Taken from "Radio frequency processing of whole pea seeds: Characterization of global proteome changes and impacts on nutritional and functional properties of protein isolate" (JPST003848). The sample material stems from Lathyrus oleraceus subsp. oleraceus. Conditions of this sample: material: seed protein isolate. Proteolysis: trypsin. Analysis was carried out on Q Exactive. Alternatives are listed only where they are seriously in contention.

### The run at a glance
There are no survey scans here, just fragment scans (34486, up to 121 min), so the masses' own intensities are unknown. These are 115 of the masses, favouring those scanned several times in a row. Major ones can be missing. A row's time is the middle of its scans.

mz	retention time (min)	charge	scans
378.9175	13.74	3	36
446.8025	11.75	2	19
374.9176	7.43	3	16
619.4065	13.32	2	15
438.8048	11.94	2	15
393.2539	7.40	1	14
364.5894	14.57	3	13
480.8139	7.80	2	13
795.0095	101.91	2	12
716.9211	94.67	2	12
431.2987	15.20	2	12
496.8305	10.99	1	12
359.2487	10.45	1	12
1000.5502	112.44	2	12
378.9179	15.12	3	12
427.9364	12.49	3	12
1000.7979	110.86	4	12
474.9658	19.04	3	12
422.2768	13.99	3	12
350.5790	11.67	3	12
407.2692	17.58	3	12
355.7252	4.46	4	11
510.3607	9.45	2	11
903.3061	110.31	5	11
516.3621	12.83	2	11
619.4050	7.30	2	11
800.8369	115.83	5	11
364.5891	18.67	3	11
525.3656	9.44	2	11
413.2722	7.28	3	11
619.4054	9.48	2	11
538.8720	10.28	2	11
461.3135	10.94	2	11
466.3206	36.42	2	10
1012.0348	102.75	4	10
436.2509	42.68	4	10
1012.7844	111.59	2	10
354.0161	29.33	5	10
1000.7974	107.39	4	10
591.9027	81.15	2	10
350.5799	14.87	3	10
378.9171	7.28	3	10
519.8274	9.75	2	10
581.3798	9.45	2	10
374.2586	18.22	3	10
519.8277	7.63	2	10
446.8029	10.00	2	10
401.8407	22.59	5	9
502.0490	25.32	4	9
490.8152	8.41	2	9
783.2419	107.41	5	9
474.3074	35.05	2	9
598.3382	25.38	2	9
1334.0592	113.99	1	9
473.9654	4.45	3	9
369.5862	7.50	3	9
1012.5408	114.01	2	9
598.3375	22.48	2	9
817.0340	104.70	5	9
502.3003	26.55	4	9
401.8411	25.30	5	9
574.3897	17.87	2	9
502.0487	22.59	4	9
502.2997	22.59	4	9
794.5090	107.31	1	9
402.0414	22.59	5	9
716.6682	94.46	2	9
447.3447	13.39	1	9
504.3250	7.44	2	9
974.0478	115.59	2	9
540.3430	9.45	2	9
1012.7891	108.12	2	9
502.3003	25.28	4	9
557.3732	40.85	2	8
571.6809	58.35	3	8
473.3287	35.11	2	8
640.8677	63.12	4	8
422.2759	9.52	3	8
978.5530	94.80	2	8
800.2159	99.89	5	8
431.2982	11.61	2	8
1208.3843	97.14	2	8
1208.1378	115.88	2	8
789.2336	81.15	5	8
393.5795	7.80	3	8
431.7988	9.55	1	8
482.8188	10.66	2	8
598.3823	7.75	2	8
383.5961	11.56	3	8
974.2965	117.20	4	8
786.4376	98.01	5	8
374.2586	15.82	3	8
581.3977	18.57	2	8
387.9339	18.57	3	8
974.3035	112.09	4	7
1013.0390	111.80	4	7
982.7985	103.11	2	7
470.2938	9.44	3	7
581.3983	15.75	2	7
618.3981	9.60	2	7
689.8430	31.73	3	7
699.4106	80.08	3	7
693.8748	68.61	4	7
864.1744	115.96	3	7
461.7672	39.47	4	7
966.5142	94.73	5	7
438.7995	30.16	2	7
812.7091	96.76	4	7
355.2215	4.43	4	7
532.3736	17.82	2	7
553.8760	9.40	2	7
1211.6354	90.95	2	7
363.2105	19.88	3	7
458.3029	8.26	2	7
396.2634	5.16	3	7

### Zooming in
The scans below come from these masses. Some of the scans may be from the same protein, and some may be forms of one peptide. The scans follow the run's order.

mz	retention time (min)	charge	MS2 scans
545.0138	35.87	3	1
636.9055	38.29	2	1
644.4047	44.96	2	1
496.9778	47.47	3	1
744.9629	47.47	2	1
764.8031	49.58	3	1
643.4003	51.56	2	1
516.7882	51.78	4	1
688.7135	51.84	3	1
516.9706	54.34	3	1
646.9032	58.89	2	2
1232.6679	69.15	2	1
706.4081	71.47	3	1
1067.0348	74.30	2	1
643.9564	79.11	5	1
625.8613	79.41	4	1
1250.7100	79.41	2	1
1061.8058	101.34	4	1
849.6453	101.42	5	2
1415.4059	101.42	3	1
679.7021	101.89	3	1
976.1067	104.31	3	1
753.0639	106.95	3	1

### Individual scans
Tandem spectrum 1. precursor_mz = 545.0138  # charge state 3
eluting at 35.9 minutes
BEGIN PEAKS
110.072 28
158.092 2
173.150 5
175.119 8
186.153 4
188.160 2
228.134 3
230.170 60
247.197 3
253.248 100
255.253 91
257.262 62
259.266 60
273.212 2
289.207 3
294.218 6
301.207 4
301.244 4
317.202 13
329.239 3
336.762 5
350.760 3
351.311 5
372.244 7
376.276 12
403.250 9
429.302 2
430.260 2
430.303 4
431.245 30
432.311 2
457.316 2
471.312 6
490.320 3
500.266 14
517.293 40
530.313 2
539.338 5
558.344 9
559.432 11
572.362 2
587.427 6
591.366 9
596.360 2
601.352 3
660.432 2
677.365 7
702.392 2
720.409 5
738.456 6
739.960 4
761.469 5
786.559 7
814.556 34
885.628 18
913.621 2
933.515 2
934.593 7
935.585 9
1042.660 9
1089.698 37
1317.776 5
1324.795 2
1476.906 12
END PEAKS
Match: [TMT6plex]-K[TMT6plex]LNVETNK[TMT6plex]
Probability: 0.90
Protein: Clathrin light chain (KIW84_015471, A0A9D5H0Z2)
Explained peaks:
* 230.170 = cleaved tag
* 294.218 = b1++
* 350.760 = b2++
* 376.276 = y1
* 457.316 = b4++
* 490.320 = y2
* 539.338 = precursor-NH3+++
* 559.432 = a1
* 572.362 = b6++
* 587.427 = b1
* 591.366 = y3
* 702.392 = y4-H2O
* 720.409 = y4
* 786.559 = a3
* 814.556 = b3
* 885.628 = a4
* 913.621 = b4
* 933.515 = y6
* 1042.660 = b5

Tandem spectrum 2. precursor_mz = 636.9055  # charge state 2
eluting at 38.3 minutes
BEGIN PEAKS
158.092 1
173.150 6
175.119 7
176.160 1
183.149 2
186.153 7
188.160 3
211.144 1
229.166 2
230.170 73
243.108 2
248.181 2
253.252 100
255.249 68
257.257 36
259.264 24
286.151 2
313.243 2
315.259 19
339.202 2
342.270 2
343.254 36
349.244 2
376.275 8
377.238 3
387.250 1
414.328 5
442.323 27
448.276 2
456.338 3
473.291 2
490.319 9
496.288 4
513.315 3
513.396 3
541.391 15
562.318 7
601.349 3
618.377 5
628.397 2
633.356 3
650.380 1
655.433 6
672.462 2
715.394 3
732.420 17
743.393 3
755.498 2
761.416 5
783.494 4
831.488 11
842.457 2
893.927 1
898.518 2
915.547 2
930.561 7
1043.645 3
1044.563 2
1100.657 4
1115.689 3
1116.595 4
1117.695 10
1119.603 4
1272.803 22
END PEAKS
Match: [TMT6plex]-LVVNQNK[TMT6plex]
Probability: 0.99
Protein: Clathrin heavy chain (KIW84_021066, A0A9D4Y8V1)
Explained peaks:
* 230.170 = cleaved tag
* 315.259 = a1
* 343.254 = b1
* 376.275 = y1
* 414.328 = a2
* 442.323 = b2
* 473.291 = y2-NH3
* 490.319 = y2
* 513.396 = a3
* 541.391 = b3
* 601.349 = y3-NH3
* 618.377 = y3
* 628.397 = precursor-NH3++
* 655.433 = b4
* 715.394 = y4-NH3
* 732.420 = y4
* 755.498 = a5
* 783.494 = b5
* 831.488 = y5
* 930.561 = y6
* 1272.803 = precursor

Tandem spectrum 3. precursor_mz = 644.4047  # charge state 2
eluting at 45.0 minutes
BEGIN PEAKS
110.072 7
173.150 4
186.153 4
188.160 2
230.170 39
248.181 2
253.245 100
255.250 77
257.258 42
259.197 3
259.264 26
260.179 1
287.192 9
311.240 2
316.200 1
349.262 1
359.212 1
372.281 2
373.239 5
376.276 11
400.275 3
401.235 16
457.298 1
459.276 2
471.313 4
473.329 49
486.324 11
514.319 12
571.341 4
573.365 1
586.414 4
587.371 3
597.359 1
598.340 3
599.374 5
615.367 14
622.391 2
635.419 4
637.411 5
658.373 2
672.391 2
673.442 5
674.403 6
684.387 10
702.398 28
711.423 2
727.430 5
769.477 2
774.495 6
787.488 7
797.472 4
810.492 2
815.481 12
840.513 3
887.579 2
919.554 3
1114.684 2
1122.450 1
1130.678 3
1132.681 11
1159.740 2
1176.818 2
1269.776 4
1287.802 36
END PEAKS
Match: [TMT6plex]-GNLTSLPK[TMT6plex]
Probability: 0.90
Explained peaks:
* 230.170 = cleaved tag
* 259.197 = a1
* 287.192 = b1
* 373.239 = a2
* 376.276 = y1
* 401.235 = b2
* 473.329 = y2
* 486.324 = a3
* 514.319 = b3
* 586.414 = y3
* 587.371 = a4
* 597.359 = b4-H2O
* 598.340 = b4-NH3
* 615.367 = b4
* 673.442 = y4
* 674.403 = a5
* 684.387 = b5-H2O
* 702.398 = b5
* 774.495 = y5
* 787.488 = a6
* 797.472 = b6-H2O
* 815.481 = b6
* 887.579 = y6
* 1287.802 = precursor

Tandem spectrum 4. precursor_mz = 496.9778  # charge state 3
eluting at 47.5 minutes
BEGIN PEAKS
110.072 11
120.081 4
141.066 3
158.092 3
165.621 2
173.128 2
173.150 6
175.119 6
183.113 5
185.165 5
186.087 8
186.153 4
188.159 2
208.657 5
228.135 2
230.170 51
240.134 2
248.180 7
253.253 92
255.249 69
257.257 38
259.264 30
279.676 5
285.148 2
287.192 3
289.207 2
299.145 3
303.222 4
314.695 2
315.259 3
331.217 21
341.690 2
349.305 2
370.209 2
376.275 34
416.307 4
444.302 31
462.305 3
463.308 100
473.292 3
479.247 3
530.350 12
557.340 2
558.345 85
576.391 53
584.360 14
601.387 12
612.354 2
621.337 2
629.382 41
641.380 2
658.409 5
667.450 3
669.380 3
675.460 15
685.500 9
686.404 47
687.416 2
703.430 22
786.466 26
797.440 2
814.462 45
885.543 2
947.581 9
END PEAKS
Match: [TMT6plex]-TLNAGQVISK[TMT6plex]
Probability: 0.99
Protein: Clathrin heavy chain (KIW84_021066, A0A9D4Y8V1)
Explained peaks:
* 158.092 = internal NA-CO
* 186.087 = internal NA
* 228.135 = internal LN
* 230.170 = cleaved tag
* 303.222 = a1
* 331.217 = b1
* 376.275 = y1
* 416.307 = a2
* 444.302 = b2
* 463.308 = y2
* 530.350 = a3
* 558.345 = b3
* 576.391 = y3
* 601.387 = a4
* 612.354 = b4-NH3
* 629.382 = b4
* 658.409 = a5
* 669.380 = b5-NH3
* 675.460 = y4
* 686.404 = b5
* 786.466 = a6
* 797.440 = b6-NH3
* 814.462 = b6

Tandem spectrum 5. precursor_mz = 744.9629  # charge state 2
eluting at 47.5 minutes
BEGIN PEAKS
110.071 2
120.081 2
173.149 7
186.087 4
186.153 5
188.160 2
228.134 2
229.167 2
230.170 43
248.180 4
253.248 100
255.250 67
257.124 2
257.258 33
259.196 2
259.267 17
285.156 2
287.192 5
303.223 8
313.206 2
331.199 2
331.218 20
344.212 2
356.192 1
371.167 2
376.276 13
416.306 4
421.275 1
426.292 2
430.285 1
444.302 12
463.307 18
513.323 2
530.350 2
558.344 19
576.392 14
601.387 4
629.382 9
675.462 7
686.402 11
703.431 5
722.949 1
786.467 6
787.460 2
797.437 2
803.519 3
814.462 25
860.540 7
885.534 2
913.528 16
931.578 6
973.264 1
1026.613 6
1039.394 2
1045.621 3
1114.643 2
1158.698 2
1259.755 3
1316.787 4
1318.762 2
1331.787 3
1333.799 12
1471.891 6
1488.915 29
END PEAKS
The same neutral mass as scan 4, in a different charge state and at about the same time. The peaks in common include scan 4's b3, b4, b5, b6, y1, y2, y3 and y4.
Match: [TMT6plex]-TLNAGQVISK[TMT6plex]
Probability: 0.99
Protein: Clathrin heavy chain (KIW84_021066, A0A9D4Y8V1)
Explained peaks:
* 230.170 = cleaved tag
* 257.124 = internal AGQ
* 285.156 = internal GQV
* 303.223 = a1
* 331.218 = b1
* 356.192 = internal LNAG
* 371.167 = internal NAGQ
* 376.276 = y1
* 416.306 = a2
* 426.292 = b2-H2O
* 444.302 = b2
* 463.307 = y2
* 530.350 = a3
* 558.344 = b3
* 576.392 = y3
* 601.387 = a4
* 629.382 = b4
* 675.462 = y4
* 686.402 = b5
* 786.467 = a6
* 797.437 = b6-NH3
* 803.519 = y5
* 814.462 = b6
* 860.540 = y6
* 885.534 = a7
* 913.528 = b7
* 931.578 = y7
* 1026.613 = b8
* 1045.621 = y8
* 1158.698 = y9
* 1488.915 = precursor

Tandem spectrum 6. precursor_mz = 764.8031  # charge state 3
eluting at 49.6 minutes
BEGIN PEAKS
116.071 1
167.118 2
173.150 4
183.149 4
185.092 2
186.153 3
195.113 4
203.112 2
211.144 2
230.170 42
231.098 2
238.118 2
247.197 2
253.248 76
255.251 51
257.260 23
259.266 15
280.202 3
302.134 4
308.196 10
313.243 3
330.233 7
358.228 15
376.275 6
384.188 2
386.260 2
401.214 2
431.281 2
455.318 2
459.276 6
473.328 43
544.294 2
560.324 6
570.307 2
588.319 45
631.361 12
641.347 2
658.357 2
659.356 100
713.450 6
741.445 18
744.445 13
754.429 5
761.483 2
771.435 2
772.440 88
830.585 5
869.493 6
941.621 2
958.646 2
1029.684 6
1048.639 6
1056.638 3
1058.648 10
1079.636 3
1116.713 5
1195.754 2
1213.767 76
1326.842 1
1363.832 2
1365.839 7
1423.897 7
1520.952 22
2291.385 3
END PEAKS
Match: [TMT6plex]-QTEALPPIPSAQK[TMT6plex]PK[TMT6plex]
Probability: 0.99
Protein: Elongation factor 1-gamma (KIW84_015908, A0A9D5BRZ7)
Explained peaks:
* 167.118 = internal PP-CO
* 183.149 = internal LP-CO
* 185.092 = internal PS
* 195.113 = internal PP
* 211.144 = internal LP
* 230.170 = cleaved tag
* 231.098 = internal TE
* 302.134 = internal TEA
* 308.196 = internal LPP
* 330.233 = a1
* 358.228 = b1
* 376.275 = y1
* 384.188 = internal PSAQ
* 431.281 = a2
* 455.318 = y2-H2O
* 459.276 = b2
* 473.328 = y2
* 560.324 = a3
* 570.307 = b3-H2O
* 588.319 = b3
* 631.361 = a4
* 641.347 = b4-H2O
* 659.356 = b4
* 741.445 = internal PSAQK[TMT6plex]
* 744.445 = a5
* 754.429 = b5-H2O
* 772.440 = b5
* 830.585 = y3
* 869.493 = b6
* 941.621 = y4-NH3
* 958.646 = y4
* 1029.684 = y5
* 1079.636 = b8
* 1116.713 = y6
* 1195.754 = y7-H2O
* 1213.767 = y7
* 1326.842 = y8
* 1423.897 = y9
* 1520.952 = y10

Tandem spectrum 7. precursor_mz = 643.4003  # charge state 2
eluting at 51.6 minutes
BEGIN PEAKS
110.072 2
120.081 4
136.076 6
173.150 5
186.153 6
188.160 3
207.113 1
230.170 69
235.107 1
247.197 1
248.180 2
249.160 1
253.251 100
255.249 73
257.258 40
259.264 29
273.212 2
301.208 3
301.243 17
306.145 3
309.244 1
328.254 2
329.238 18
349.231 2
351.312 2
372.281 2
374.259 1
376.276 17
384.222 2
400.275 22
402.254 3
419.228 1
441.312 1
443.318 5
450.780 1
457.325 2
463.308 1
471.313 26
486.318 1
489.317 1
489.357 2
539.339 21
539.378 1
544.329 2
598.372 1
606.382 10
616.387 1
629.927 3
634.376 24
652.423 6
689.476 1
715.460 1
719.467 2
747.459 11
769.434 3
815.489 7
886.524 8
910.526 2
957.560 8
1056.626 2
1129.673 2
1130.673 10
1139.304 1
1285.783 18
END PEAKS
Match: [TMT6plex]-VAAYIYK[TMT6plex]
Probability: 0.99
Protein: Clathrin heavy chain (KIW84_021066, A0A9D4Y8V1)
Explained peaks:
* 136.076 = imm(Y)
* 230.170 = cleaved tag
* 301.243 = a1
* 306.145 = internal AAY
* 329.238 = b1
* 372.281 = a2
* 376.276 = y1
* 400.275 = b2
* 419.228 = internal AAYI
* 443.318 = a3
* 471.313 = b3
* 539.339 = y2
* 606.382 = a4
* 634.376 = b4
* 652.423 = y3
* 719.467 = a5
* 747.459 = b5
* 815.489 = y4
* 886.524 = y5
* 910.526 = b6
* 957.560 = y6
* 1285.783 = precursor

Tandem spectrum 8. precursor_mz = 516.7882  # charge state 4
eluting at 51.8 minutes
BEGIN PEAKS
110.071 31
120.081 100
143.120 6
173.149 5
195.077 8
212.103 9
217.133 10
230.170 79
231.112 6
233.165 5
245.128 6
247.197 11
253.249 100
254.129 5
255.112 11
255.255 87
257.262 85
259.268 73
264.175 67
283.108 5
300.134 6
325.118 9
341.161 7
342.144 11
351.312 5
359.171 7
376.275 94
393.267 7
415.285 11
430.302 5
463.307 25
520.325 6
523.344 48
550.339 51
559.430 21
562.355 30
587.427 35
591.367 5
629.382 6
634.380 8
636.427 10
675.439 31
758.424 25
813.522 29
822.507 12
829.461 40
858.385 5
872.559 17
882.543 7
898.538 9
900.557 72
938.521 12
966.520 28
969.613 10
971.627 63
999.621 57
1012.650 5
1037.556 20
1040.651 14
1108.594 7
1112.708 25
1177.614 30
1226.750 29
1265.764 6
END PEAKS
Match: [TMT6plex]-SQALEAHAASFAQFK[TMT6plex]
Probability: 0.99
Protein: Clathrin heavy chain (KIW84_021066, A0A9D4Y8V1)
Explained peaks:
* 110.071 = imm(H)
* 120.081 = imm(F)
* 230.170 = cleaved tag
* 376.275 = y1
* 523.344 = y2
* 629.382 = b4
* 634.380 = y3-NH3
* 758.424 = b5
* 829.461 = b6
* 938.521 = y6-H2O
* 966.520 = b7
* 1037.556 = b8
* 1108.594 = b9
* 1177.614 = b10-H2O

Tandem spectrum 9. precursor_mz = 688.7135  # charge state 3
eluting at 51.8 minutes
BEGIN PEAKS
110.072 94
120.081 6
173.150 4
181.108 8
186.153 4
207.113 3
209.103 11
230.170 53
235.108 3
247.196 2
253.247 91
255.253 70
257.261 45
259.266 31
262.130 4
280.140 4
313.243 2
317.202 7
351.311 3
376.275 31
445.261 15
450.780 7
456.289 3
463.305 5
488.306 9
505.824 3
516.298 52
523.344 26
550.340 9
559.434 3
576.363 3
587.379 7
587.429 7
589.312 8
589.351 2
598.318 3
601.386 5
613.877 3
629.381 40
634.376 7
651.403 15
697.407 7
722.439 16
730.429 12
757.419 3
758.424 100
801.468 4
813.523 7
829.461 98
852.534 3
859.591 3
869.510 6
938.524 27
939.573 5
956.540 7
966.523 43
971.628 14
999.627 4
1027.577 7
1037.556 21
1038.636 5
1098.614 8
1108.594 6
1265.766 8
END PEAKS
The same neutral mass as scan 8, at another charge and at about the same time. Recurring here: scan 8's b4, b5, b6, b7, b8, b9, y1 and y2.
Match: [TMT6plex]-SQALEAHAASFAQFK[TMT6plex]
Probability: 0.99
Protein: Clathrin heavy chain (KIW84_021066, A0A9D4Y8V1)
Explained peaks:
* 110.072 = imm(H)
* 120.081 = imm(F)
* 181.108 = internal AH-CO
* 207.113 = internal SF-CO
* 209.103 = internal AH
* 230.170 = cleaved tag
* 235.108 = internal SF
* 280.140 = internal AHA
* 317.202 = b1
* 376.275 = y1
* 445.261 = b2
* 488.306 = a3
* 516.298 = b3
* 523.344 = y2
* 589.312 = b10-H2O++
* 598.318 = b10++
* 601.386 = a4
* 629.381 = b4
* 634.376 = y3-NH3
* 651.403 = y3
* 722.439 = y4
* 730.429 = a5
* 758.424 = b5
* 801.468 = a6
* 829.461 = b6
* 869.510 = y5
* 938.524 = y6-H2O
* 956.540 = y6
* 966.523 = b7
* 1027.577 = y7
* 1037.556 = b8
* 1098.614 = y8
* 1108.594 = b9

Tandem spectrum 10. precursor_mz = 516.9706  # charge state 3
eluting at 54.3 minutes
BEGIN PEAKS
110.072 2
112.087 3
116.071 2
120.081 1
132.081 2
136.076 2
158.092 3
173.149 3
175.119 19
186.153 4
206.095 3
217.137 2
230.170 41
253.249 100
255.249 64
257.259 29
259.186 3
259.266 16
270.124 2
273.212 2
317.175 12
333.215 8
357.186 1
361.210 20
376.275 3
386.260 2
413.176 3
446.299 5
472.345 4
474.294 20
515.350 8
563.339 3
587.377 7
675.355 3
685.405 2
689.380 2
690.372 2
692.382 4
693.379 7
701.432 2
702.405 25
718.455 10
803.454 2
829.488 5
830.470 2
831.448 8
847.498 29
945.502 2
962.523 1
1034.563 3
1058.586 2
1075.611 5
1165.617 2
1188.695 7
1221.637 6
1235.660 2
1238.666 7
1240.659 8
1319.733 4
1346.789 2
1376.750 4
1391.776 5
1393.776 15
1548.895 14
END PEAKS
Match: [TMT6plex]-MILDEWK[TMT6plex]R
Probability: 0.99
Protein: Elongation factor 1-gamma (KIW84_015908, A0A9D5BRZ7)
Explained peaks:
* 112.087 = imm(R-NH3)
* 158.092 = y1-NH3
* 175.119 = y1
* 230.170 = cleaved tag
* 333.215 = a1
* 361.210 = b1
* 446.299 = a2
* 474.294 = b2
* 515.350 = y2-NH3
* 587.377 = b3
* 701.432 = y3-NH3
* 702.405 = b4
* 718.455 = y3
* 803.454 = a5
* 829.488 = y4-H2O
* 830.470 = y4-NH3
* 831.448 = b5
* 847.498 = y4
* 945.502 = y5-NH3
* 962.523 = y5
* 1058.586 = y6-NH3
* 1075.611 = y6
* 1188.695 = y7
* 1548.895 = precursor

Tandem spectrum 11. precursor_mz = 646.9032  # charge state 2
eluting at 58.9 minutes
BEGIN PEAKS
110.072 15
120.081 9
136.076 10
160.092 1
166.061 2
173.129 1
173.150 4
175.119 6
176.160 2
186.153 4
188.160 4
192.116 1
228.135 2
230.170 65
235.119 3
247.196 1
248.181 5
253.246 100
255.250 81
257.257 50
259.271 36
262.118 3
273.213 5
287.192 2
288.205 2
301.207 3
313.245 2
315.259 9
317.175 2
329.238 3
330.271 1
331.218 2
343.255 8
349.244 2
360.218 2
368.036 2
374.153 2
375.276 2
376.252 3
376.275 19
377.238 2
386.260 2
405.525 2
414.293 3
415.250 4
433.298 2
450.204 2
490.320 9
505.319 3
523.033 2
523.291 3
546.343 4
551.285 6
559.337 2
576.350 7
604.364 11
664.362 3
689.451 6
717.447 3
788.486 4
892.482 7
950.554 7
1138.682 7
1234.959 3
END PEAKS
Match: [TMT6plex]-IFNLAEK[TMT6plex]
Probability: 0.99
Protein: a variant or close relative of Clathrin heavy chain (KIW84_021066, A0A9D4Y8V1)
Explained peaks:
* 120.081 = imm(F)
* 230.170 = cleaved tag
* 315.259 = a1
* 343.255 = b1
* 376.275 = y1
* 490.320 = b2
* 505.319 = y2
* 559.337 = y3-NH3
* 576.350 = y3
* 604.364 = b3
* 689.451 = y4
* 717.447 = b4
* 788.486 = b5
* 950.554 = y6

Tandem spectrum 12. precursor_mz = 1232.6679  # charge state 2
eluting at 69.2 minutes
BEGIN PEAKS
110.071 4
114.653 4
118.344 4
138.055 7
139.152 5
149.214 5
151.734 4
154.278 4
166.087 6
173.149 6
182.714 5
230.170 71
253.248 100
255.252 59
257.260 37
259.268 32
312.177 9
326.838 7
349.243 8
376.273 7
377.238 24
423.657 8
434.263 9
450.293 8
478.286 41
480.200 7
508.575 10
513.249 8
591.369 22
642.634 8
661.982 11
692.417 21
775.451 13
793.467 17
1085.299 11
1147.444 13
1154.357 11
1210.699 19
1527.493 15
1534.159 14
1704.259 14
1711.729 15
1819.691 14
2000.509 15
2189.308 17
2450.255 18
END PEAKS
Match: [TMT6plex]-FTLTTYSPN[Deamidated]GVSITTSSTK[TMT6plex]
Probability: 0.75
Competing matches: [TMT6plex]-FTLTTYSPNGVSITTSSTK[TMT6plex] picked at isotope +1 [0.05]; another sequence or form [0.20]
Either deamidation, or the instrument picked a heavier isotope.
Protein: Mitochondrial porin (KIW84_011940, A0A9D5BGC6), if the peptide is right
Explained peaks for the first candidate:
* 230.170 = cleaved tag
* 349.243 = a1
* 376.273 = y1
* 377.238 = b1
* 450.293 = a2
* 478.286 = b2
* 591.369 = b3
* 692.417 = b4
* 775.451 = b5-H2O
* 793.467 = b5

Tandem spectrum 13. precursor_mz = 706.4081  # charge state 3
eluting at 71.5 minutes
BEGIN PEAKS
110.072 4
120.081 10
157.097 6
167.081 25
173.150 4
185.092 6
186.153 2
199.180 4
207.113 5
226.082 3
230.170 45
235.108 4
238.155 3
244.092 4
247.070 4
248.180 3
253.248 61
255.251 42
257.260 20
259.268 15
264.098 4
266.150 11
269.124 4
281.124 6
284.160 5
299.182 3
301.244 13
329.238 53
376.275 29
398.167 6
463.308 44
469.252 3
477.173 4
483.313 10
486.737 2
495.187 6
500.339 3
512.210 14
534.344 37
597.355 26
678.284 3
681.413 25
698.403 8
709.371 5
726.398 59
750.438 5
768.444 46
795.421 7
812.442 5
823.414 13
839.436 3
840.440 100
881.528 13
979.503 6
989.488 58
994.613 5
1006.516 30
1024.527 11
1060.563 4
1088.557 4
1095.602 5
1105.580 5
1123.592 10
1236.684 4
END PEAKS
Match: [TMT6plex]-VPGNENPSVLISFASK[TMT6plex]
Probability: 0.99
Protein: Clathrin heavy chain (KIW84_021066, A0A9D4Y8V1)
Explained peaks:
* 120.081 = imm(F)
* 157.097 = internal PS-CO
* 167.081 = internal PS-H2O
* 185.092 = internal PS
* 207.113 = internal SF-CO
* 226.082 = internal NE-H2O
* 230.170 = cleaved tag
* 235.108 = internal SF
* 244.092 = internal NE
* 266.150 = internal PSV-H2O
* 269.124 = internal PGN
* 284.160 = internal PSV
* 301.244 = a1
* 329.238 = b1
* 376.275 = y1
* 398.167 = internal PGNE
* 463.308 = y2
* 483.313 = b3
* 512.210 = internal PGNEN
* 534.344 = y3
* 597.355 = b4
* 681.413 = y4
* 698.403 = a5
* 709.371 = b5-NH3
* 726.398 = b5
* 750.438 = y5-H2O
* 768.444 = y5
* 812.442 = a6
* 823.414 = b6-NH3
* 840.440 = b6
* 881.528 = y6
* 994.613 = y7
* 1006.516 = b8-H2O
* 1024.527 = b8
* 1095.602 = a9
* 1105.580 = b9-H2O
* 1123.592 = b9
* 1236.684 = b10

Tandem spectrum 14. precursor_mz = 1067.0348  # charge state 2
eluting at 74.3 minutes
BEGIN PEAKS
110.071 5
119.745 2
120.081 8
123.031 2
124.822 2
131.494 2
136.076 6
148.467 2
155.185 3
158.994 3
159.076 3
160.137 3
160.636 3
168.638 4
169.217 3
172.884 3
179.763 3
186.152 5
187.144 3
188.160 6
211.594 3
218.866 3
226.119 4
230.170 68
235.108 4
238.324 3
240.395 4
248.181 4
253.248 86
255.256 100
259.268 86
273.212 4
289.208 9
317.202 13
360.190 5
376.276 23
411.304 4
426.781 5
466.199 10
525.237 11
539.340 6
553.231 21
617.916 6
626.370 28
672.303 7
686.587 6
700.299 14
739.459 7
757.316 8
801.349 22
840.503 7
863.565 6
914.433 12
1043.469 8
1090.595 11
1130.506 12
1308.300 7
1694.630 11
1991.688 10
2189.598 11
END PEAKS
Match: [+229.1629]-SC[+45.9877]SFTIESYTLSYK[+229.1629]
Probability: 0.90
Protein: Vacuolar cation/proton exchanger 3 (KIW84_070589, A0A9D4VGL4)
Explained peaks:
* 120.081 = imm(F)
* 136.076 = imm(Y)
* 230.170 = cleaved tag
* 289.208 = a1
* 317.202 = b1
* 376.276 = y1
* 466.199 = b2
* 525.237 = a3
* 539.340 = y2
* 553.231 = b3
* 626.370 = y3
* 672.303 = a4
* 700.299 = b4
* 739.459 = y4
* 801.349 = b5
* 840.503 = y5
* 914.433 = b6
* 1043.469 = b7
* 1090.595 = y7
* 1130.506 = b8

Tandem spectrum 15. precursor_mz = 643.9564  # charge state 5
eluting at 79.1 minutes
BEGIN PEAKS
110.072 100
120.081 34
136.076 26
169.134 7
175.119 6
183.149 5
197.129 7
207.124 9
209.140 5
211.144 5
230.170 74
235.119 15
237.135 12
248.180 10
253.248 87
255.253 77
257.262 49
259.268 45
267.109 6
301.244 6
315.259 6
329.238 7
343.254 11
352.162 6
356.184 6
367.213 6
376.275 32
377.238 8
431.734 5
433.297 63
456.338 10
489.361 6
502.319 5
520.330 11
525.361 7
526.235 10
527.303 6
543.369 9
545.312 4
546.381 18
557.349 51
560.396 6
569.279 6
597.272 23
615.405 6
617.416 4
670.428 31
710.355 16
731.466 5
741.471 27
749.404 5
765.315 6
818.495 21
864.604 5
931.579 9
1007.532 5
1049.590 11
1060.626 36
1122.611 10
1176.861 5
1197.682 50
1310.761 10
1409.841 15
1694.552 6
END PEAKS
Match: [TMT6plex]-LLSQFLEHLVSEGSQDVHVHNALGK[TMT6plex]
Probability: 0.99
Protein: Clathrin heavy chain (KIW84_021066, A0A9D4Y8V1)
Explained peaks:
* 110.072 = imm(H)
* 120.081 = imm(F)
* 230.170 = cleaved tag
* 315.259 = a1
* 343.254 = b1
* 352.162 = internal DVH
* 376.275 = y1
* 433.297 = y2
* 456.338 = b2
* 525.361 = b3-H2O
* 543.369 = b3
* 546.381 = y3
* 617.416 = y4
* 731.466 = y5
* 818.495 = b5
* 931.579 = b6
* 1060.626 = b7
* 1197.682 = b8
* 1310.761 = b9
* 1409.841 = b10

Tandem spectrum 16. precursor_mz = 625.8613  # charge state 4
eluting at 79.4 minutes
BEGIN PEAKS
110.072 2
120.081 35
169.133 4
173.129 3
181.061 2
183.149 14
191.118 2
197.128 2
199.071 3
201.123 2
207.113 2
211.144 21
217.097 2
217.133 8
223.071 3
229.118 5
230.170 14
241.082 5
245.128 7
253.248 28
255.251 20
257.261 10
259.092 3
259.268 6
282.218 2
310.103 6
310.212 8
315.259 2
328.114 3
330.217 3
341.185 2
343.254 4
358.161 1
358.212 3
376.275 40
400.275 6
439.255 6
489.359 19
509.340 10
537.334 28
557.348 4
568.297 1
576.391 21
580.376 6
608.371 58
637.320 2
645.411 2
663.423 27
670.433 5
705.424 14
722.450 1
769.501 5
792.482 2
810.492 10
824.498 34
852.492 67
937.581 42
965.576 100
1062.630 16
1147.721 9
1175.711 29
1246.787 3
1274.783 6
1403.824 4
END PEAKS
Match: [TMT6plex]-LGHAPFIPLVEESAFSSLK[TMT6plex]
Probability: 0.99
Protein: Elongation factor 1-gamma (KIW84_015908, A0A9D5BRZ7)
Explained peaks:
* 110.072 = imm(H)
* 120.081 = imm(F)
* 173.129 = internal SL-CO
* 183.149 = internal IP-CO
* 201.123 = internal SL
* 211.144 = internal IP
* 217.133 = internal PF-CO
* 229.118 = internal VE
* 230.170 = cleaved tag
* 241.082 = internal EE-H2O
* 245.128 = internal PF
* 259.092 = internal EE
* 310.212 = internal PLV
* 315.259 = a1
* 343.254 = b1
* 358.161 = internal VEE
* 358.212 = internal PFI
* 376.275 = y1
* 400.275 = b2
* 439.255 = internal PLVE
* 489.359 = y2
* 509.340 = a3
* 537.334 = b3
* 568.297 = internal PLVEE
* 576.391 = y3
* 580.376 = a4
* 608.371 = b4
* 645.411 = y4-H2O
* 663.423 = y4
* 705.424 = b5
* 792.482 = y5-H2O
* 810.492 = y5
* 824.498 = a6
* 852.492 = b6
* 937.581 = a7
* 965.576 = b7
* 1062.630 = b8
* 1147.721 = a9
* 1175.711 = b9
* 1246.787 = a10
* 1274.783 = b10
* 1403.824 = b11

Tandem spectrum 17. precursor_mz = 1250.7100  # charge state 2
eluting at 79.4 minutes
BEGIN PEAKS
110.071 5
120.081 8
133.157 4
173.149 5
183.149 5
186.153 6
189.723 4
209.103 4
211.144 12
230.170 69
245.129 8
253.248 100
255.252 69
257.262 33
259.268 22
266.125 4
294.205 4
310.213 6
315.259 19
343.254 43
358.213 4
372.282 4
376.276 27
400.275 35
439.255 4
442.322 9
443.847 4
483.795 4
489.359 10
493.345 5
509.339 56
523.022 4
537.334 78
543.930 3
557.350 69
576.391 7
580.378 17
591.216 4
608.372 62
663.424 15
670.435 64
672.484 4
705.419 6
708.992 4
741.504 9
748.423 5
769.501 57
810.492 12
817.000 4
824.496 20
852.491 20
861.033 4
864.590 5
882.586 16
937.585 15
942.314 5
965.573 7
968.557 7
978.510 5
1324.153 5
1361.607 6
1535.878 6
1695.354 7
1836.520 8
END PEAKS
Same neutral mass as scan 16, in a different charge state and at about the same time. Recurring here: that scan's b5, b6, b7, y1, y2, y3, y4 and y5.
Match: [TMT6plex]-LGHAPFIPLVEESAFSSLK[TMT6plex]
Probability: 0.99
Protein: Elongation factor 1-gamma (KIW84_015908, A0A9D5BRZ7)
Explained peaks:
* 110.071 = imm(H)
* 120.081 = imm(F)
* 230.170 = cleaved tag
* 266.125 = internal GHA
* 310.213 = internal PLV
* 315.259 = a1
* 343.254 = b1
* 358.213 = internal PFI
* 372.282 = a2
* 376.276 = y1
* 400.275 = b2
* 439.255 = internal PLVE
* 489.359 = y2
* 509.339 = a3
* 537.334 = b3
* 576.391 = y3
* 580.378 = a4
* 608.372 = b4
* 663.424 = y4
* 705.419 = b5
* 810.492 = y5
* 824.496 = a6
* 852.491 = b6
* 937.585 = a7
* 965.573 = b7
* 968.557 = y7

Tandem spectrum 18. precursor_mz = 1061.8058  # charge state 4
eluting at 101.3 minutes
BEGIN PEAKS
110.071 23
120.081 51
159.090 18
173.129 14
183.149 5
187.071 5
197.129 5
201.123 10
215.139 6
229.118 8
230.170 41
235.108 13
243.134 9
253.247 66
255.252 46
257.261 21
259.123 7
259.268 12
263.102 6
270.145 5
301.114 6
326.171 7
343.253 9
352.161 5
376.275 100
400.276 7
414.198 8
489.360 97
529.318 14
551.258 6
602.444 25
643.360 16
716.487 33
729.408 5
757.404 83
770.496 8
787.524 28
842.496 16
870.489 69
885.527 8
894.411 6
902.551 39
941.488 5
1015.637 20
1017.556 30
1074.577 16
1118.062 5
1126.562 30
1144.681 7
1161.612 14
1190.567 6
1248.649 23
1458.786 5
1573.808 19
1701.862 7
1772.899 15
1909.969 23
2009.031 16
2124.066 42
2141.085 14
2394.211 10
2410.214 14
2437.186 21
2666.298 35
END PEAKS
Match: [TMT6plex]-LGENNLFGSSPIDQAHVDQWIDFSSLEIDANLLK[TMT6plex]
Probability: 0.99
Protein: Elongation factor 1-gamma (KIW84_015908, A0A9D5BRZ7)
Explained peaks:
* 110.071 = imm(H)
* 120.081 = imm(F)
* 159.090 = imm(W)
* 173.129 = internal SL-CO
* 187.071 = internal GE
* 201.123 = internal SL
* 215.139 = internal LE-CO
* 229.118 = internal ID
* 230.170 = cleaved tag
* 235.108 = internal FS
* 243.134 = internal LE
* 263.102 = internal DF
* 301.114 = internal GEN
* 326.171 = internal PID
* 343.253 = b1
* 352.161 = internal HVD
* 376.275 = y1
* 400.276 = b2
* 414.198 = internal IDAN
* 489.360 = y2
* 529.318 = b3
* 602.444 = y3
* 643.360 = b4
* 716.487 = y4
* 729.408 = a5
* 757.404 = b5
* 770.496 = y5-NH3
* 787.524 = y5
* 842.496 = a6
* 870.489 = b6
* 885.527 = y6-NH3
* 902.551 = y6
* 1015.637 = y7
* 1017.556 = b7
* 1074.577 = b8
* 1126.562 = b19++
* 1144.681 = y8
* 1161.612 = b9
* 1248.649 = b10
* 1458.786 = b12
* 1573.808 = b13
* 1701.862 = b14
* 1772.899 = b15
* 1909.969 = b16
* 2009.031 = b17
* 2124.066 = b18
* 2666.298 = b22

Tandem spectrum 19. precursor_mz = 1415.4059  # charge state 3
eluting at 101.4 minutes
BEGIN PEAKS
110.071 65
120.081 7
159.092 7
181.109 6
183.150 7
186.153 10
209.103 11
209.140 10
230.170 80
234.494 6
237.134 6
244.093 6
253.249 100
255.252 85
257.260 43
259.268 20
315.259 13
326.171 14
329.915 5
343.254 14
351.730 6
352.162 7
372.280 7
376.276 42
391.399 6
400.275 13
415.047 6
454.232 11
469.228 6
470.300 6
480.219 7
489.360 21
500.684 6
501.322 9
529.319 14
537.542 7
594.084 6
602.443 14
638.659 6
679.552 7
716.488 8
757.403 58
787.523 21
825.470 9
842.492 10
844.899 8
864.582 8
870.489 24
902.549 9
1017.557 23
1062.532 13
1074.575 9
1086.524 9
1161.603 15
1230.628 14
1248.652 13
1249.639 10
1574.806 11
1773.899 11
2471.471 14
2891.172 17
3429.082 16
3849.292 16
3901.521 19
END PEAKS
The same neutral mass as scan 18, in a different charge state and at about the same time. Shared peaks include scan 18's b9, b10, y1, y2, y3, y4, y5 and y6.
Match: [TMT6plex]-LGENNLFGSSPIDQAHVDQWIDFSSLEIDANLLK[TMT6plex]
Probability: 0.90
Protein: Elongation factor 1-gamma (KIW84_015908, A0A9D5BRZ7)
Explained peaks:
* 110.071 = imm(H)
* 120.081 = imm(F)
* 159.092 = imm(W)
* 230.170 = cleaved tag
* 315.259 = a1
* 326.171 = internal PID
* 343.254 = b1
* 352.162 = internal HVD
* 372.280 = a2
* 376.276 = y1
* 400.275 = b2
* 454.232 = internal PIDQ
* 480.219 = internal HVDQ
* 489.360 = y2
* 501.322 = a3
* 529.319 = b3
* 602.443 = y3
* 716.488 = y4
* 757.403 = b5
* 787.523 = y5
* 842.492 = a6
* 870.489 = b6
* 902.549 = y6
* 1017.557 = b7
* 1062.532 = b18++
* 1074.575 = b8
* 1161.603 = b9
* 1230.628 = b10-H2O
* 1248.652 = b10

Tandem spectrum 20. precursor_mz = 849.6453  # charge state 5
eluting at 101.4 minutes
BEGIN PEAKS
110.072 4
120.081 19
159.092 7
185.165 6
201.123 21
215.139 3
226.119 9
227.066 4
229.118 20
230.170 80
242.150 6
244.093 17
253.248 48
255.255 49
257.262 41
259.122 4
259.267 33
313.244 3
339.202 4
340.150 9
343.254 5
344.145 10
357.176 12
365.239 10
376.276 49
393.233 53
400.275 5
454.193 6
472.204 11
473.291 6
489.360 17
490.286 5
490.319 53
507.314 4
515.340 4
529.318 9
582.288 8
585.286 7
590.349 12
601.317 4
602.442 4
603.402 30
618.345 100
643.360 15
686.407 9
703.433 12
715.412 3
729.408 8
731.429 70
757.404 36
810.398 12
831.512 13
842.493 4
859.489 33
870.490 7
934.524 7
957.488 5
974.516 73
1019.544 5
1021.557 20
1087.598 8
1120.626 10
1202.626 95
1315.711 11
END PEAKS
The same neutral mass as scan 18, in a different charge state and at about the same time. Shared peaks include that scan's b2, b3, b4, b5, b6, y1, y2 and y3.
Match: [TMT6plex]-LGENNLFGSSPIDQAHVDQWIDFSSLEIDANLLK[TMT6plex]
Probability: 0.90
Protein: Elongation factor 1-gamma (KIW84_015908, A0A9D5BRZ7)
Explained peaks:
* 110.072 = imm(H)
* 120.081 = imm(F)
* 159.092 = imm(W)
* 230.170 = cleaved tag
* 343.254 = b1
* 376.276 = y1
* 400.275 = b2
* 489.360 = y2
* 529.318 = b3
* 602.442 = y3
* 643.360 = b4
* 729.408 = a5
* 757.404 = b5
* 842.493 = a6
* 870.490 = b6

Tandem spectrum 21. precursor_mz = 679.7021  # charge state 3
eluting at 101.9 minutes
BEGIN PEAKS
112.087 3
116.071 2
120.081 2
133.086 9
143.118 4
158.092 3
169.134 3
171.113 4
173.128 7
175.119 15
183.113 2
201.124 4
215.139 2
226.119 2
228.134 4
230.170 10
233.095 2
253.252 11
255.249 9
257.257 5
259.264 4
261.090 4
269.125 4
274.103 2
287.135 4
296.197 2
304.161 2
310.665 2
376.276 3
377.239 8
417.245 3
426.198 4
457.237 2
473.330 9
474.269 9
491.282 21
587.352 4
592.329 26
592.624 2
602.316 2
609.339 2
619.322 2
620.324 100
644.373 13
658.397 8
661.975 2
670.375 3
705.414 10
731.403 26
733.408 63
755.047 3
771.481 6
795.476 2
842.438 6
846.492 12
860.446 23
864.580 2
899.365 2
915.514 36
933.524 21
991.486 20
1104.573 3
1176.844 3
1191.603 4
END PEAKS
Match: [TMT6plex]-FNELISLMESGLGLER
Probability: 0.99
Protein: Clathrin heavy chain (KIW84_021066, A0A9D4Y8V1)
Explained peaks:
* 112.087 = imm(R-NH3)
* 120.081 = imm(F)
* 143.118 = internal GL-CO
* 158.092 = y1-NH3
* 171.113 = internal GL
* 173.128 = internal IS-CO
* 175.119 = y1
* 183.113 = internal IS-H2O
* 201.124 = internal IS
* 228.134 = internal GLG
* 230.170 = cleaved tag
* 233.095 = internal ME-CO
* 261.090 = internal ME
* 274.103 = internal ESG
* 287.135 = y2-NH3
* 304.161 = y2
* 377.239 = b1
* 417.245 = y3
* 457.237 = y4-NH3
* 474.269 = y4
* 491.282 = b2
* 587.352 = y5
* 592.329 = a3
* 602.316 = b3-H2O
* 620.324 = b3
* 644.373 = y6
* 705.414 = a4
* 731.403 = y7
* 733.408 = b4
* 842.438 = y8-H2O
* 846.492 = b5
* 860.446 = y8
* 915.514 = b6-H2O
* 933.524 = b6
* 991.486 = y9
* 1104.573 = y10
* 1191.603 = y11

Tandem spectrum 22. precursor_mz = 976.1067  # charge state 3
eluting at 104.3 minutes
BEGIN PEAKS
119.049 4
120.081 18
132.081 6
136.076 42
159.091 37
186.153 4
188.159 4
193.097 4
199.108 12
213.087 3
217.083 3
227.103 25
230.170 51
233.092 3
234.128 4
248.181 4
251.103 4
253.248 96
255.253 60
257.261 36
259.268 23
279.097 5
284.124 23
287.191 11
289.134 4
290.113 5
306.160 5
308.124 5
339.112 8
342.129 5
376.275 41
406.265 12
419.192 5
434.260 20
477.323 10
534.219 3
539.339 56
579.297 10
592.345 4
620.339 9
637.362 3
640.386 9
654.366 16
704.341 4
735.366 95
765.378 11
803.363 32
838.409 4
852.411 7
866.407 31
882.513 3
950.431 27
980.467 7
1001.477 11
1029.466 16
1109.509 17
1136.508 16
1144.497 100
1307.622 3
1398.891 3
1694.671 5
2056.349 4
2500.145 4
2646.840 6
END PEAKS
Match: [+229.1629]-GFWDMYDPEGYSLWFC[+45.9877]DYK[+229.1629]
Probability: 0.90
Protein: Elongation factor 1-gamma (KIW84_015908, A0A9D5BRZ7)
Explained peaks:
* 120.081 = imm(F)
* 136.076 = imm(Y)
* 159.091 = imm(W)
* 199.108 = internal PE-CO
* 213.087 = internal DP
* 227.103 = internal PE
* 230.170 = cleaved tag
* 233.092 = internal YS-H2O
* 251.103 = internal YS
* 279.097 = internal YD
* 284.124 = internal PEG
* 287.191 = b1
* 290.113 = internal GYS-H2O
* 308.124 = internal GYS
* 342.129 = internal DPE
* 376.275 = y1
* 406.265 = a2
* 434.260 = b2
* 534.219 = internal PEGYS
* 539.339 = y2
* 592.345 = a3
* 620.339 = b3
* 654.366 = y3
* 735.366 = b4
* 803.363 = y4
* 838.409 = a5
* 866.407 = b5
* 950.431 = y5
* 1001.477 = a6
* 1029.466 = b6
* 1136.508 = y6
* 1144.497 = b7

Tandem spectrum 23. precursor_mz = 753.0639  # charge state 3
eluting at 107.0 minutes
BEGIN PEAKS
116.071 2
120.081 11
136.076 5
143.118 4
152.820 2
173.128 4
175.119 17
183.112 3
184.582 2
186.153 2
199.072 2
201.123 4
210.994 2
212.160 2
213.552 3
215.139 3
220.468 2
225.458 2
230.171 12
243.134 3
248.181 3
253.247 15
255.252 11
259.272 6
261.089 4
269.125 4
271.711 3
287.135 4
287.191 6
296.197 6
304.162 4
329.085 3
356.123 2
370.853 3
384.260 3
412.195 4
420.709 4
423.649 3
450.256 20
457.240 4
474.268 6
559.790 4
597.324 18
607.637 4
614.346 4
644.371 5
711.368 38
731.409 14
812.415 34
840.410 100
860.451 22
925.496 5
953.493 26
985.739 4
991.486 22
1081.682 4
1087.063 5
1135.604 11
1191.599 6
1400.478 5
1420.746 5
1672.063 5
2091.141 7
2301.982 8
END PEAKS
Against scan 21, the neutral mass is about 220.09 Da heavier. Recurring here: scan 21's y1, y2, y4, y6, y7, y8, y9 and y11. Moved by the same mass: scan 21's b1 to 597.324 (b3 here), b2 to 711.368 (b4 here), b3 to 840.410 (b5 here), b4 to 953.493 (b6 here).
Match: [TMT6plex]-GYFNELISLMESGLGLER
Probability: 0.99
Protein: Clathrin heavy chain (KIW84_021066, A0A9D4Y8V1)
Explained peaks:
* 120.081 = imm(F)
* 136.076 = imm(Y)
* 173.128 = internal IS-CO
* 175.119 = y1
* 183.112 = internal IS-H2O
* 201.123 = internal IS
* 215.139 = internal EL-CO
* 230.171 = cleaved tag
* 243.134 = internal EL
* 261.089 = internal ME
* 287.135 = y2-NH3
* 287.191 = b1
* 304.162 = y2
* 450.256 = b2
* 457.240 = y4-NH3
* 474.268 = y4
* 597.324 = b3
* 644.371 = y6
* 711.368 = b4
* 731.409 = y7
* 812.415 = a5
* 840.410 = b5
* 860.451 = y8
* 925.496 = a6
* 953.493 = b6
* 991.486 = y9
* 1135.604 = b8-H2O
* 1191.599 = y11

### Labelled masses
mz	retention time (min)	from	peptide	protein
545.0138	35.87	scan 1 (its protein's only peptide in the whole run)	[TMT6plex]-K[TMT6plex]LNVETNK[TMT6plex]	Clathrin light chain (A0A9D5H0Z2) (rests on one peptide)
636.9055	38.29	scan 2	[TMT6plex]-LVVNQNK[TMT6plex]	Clathrin heavy chain (A0A9D4Y8V1)
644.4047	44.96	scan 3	[TMT6plex]-GNLTSLPK[TMT6plex]	-
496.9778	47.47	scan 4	[TMT6plex]-TLNAGQVISK[TMT6plex]	Clathrin heavy chain (A0A9D4Y8V1)
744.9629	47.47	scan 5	[TMT6plex]-TLNAGQVISK[TMT6plex]	Clathrin heavy chain (A0A9D4Y8V1)
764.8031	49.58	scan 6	[TMT6plex]-QTEALPPIPSAQK[TMT6plex]PK[TMT6plex]	Elongation factor 1-gamma (A0A9D5BRZ7)
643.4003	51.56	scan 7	[TMT6plex]-VAAYIYK[TMT6plex]	Clathrin heavy chain (A0A9D4Y8V1)
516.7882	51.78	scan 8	[TMT6plex]-SQALEAHAASFAQFK[TMT6plex]	Clathrin heavy chain (A0A9D4Y8V1)
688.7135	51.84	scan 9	[TMT6plex]-SQALEAHAASFAQFK[TMT6plex]	Clathrin heavy chain (A0A9D4Y8V1)
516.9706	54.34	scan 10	[TMT6plex]-MILDEWK[TMT6plex]R	Elongation factor 1-gamma (A0A9D5BRZ7)
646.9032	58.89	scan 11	[TMT6plex]-IFNLAEK[TMT6plex]	a variant or close relative of Clathrin heavy chain (A0A9D4Y8V1)
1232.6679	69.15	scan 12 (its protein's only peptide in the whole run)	[TMT6plex]-FTLTTYSPN[Deamidated]GVSITTSSTK[TMT6plex] (uncertain)	Mitochondrial porin (A0A9D5BGC6), if the peptide is right (rests on one peptide)
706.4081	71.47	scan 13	[TMT6plex]-VPGNENPSVLISFASK[TMT6plex]	Clathrin heavy chain (A0A9D4Y8V1)
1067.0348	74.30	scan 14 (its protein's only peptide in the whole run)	[+229.1629]-SC[+45.9877]SFTIESYTLSYK[+229.1629]	Vacuolar cation/proton exchanger 3 (A0A9D4VGL4) (rests on one peptide)
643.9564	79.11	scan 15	[TMT6plex]-LLSQFLEHLVSEGSQDVHVHNALGK[TMT6plex]	Clathrin heavy chain (A0A9D4Y8V1)
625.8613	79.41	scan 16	[TMT6plex]-LGHAPFIPLVEESAFSSLK[TMT6plex]	Elongation factor 1-gamma (A0A9D5BRZ7)
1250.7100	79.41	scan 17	[TMT6plex]-LGHAPFIPLVEESAFSSLK[TMT6plex]	Elongation factor 1-gamma (A0A9D5BRZ7)
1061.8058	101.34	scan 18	[TMT6plex]-LGENNLFGSSPIDQAHVDQWIDFSSLEIDANLLK[TMT6plex]	Elongation factor 1-gamma (A0A9D5BRZ7)
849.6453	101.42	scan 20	[TMT6plex]-LGENNLFGSSPIDQAHVDQWIDFSSLEIDANLLK[TMT6plex]	Elongation factor 1-gamma (A0A9D5BRZ7)
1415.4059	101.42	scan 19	[TMT6plex]-LGENNLFGSSPIDQAHVDQWIDFSSLEIDANLLK[TMT6plex]	Elongation factor 1-gamma (A0A9D5BRZ7)
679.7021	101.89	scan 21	[TMT6plex]-FNELISLMESGLGLER	Clathrin heavy chain (A0A9D4Y8V1)
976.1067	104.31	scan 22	[+229.1629]-GFWDMYDPEGYSLWFC[+45.9877]DYK[+229.1629]	Elongation factor 1-gamma (A0A9D5BRZ7)
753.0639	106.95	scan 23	[TMT6plex]-GYFNELISLMESGLGLER	Clathrin heavy chain (A0A9D4Y8V1)

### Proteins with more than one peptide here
- Scans 2, 4, 5, 7, 8, 9, 11, 13, 15, 21 and 23: 9 peptides of Clathrin heavy chain (KIW84_021066, A0A9D4Y8V1) or of its close relatives.
- Scans 6, 10, 16, 17, 18, 19, 20 and 22: 5 peptides of Elongation factor 1-gamma (KIW84_015908, A0A9D5BRZ7). These scans cover residues 77-110, 116-134, 207-221, 268-275 and 291-309 of its 416 residues.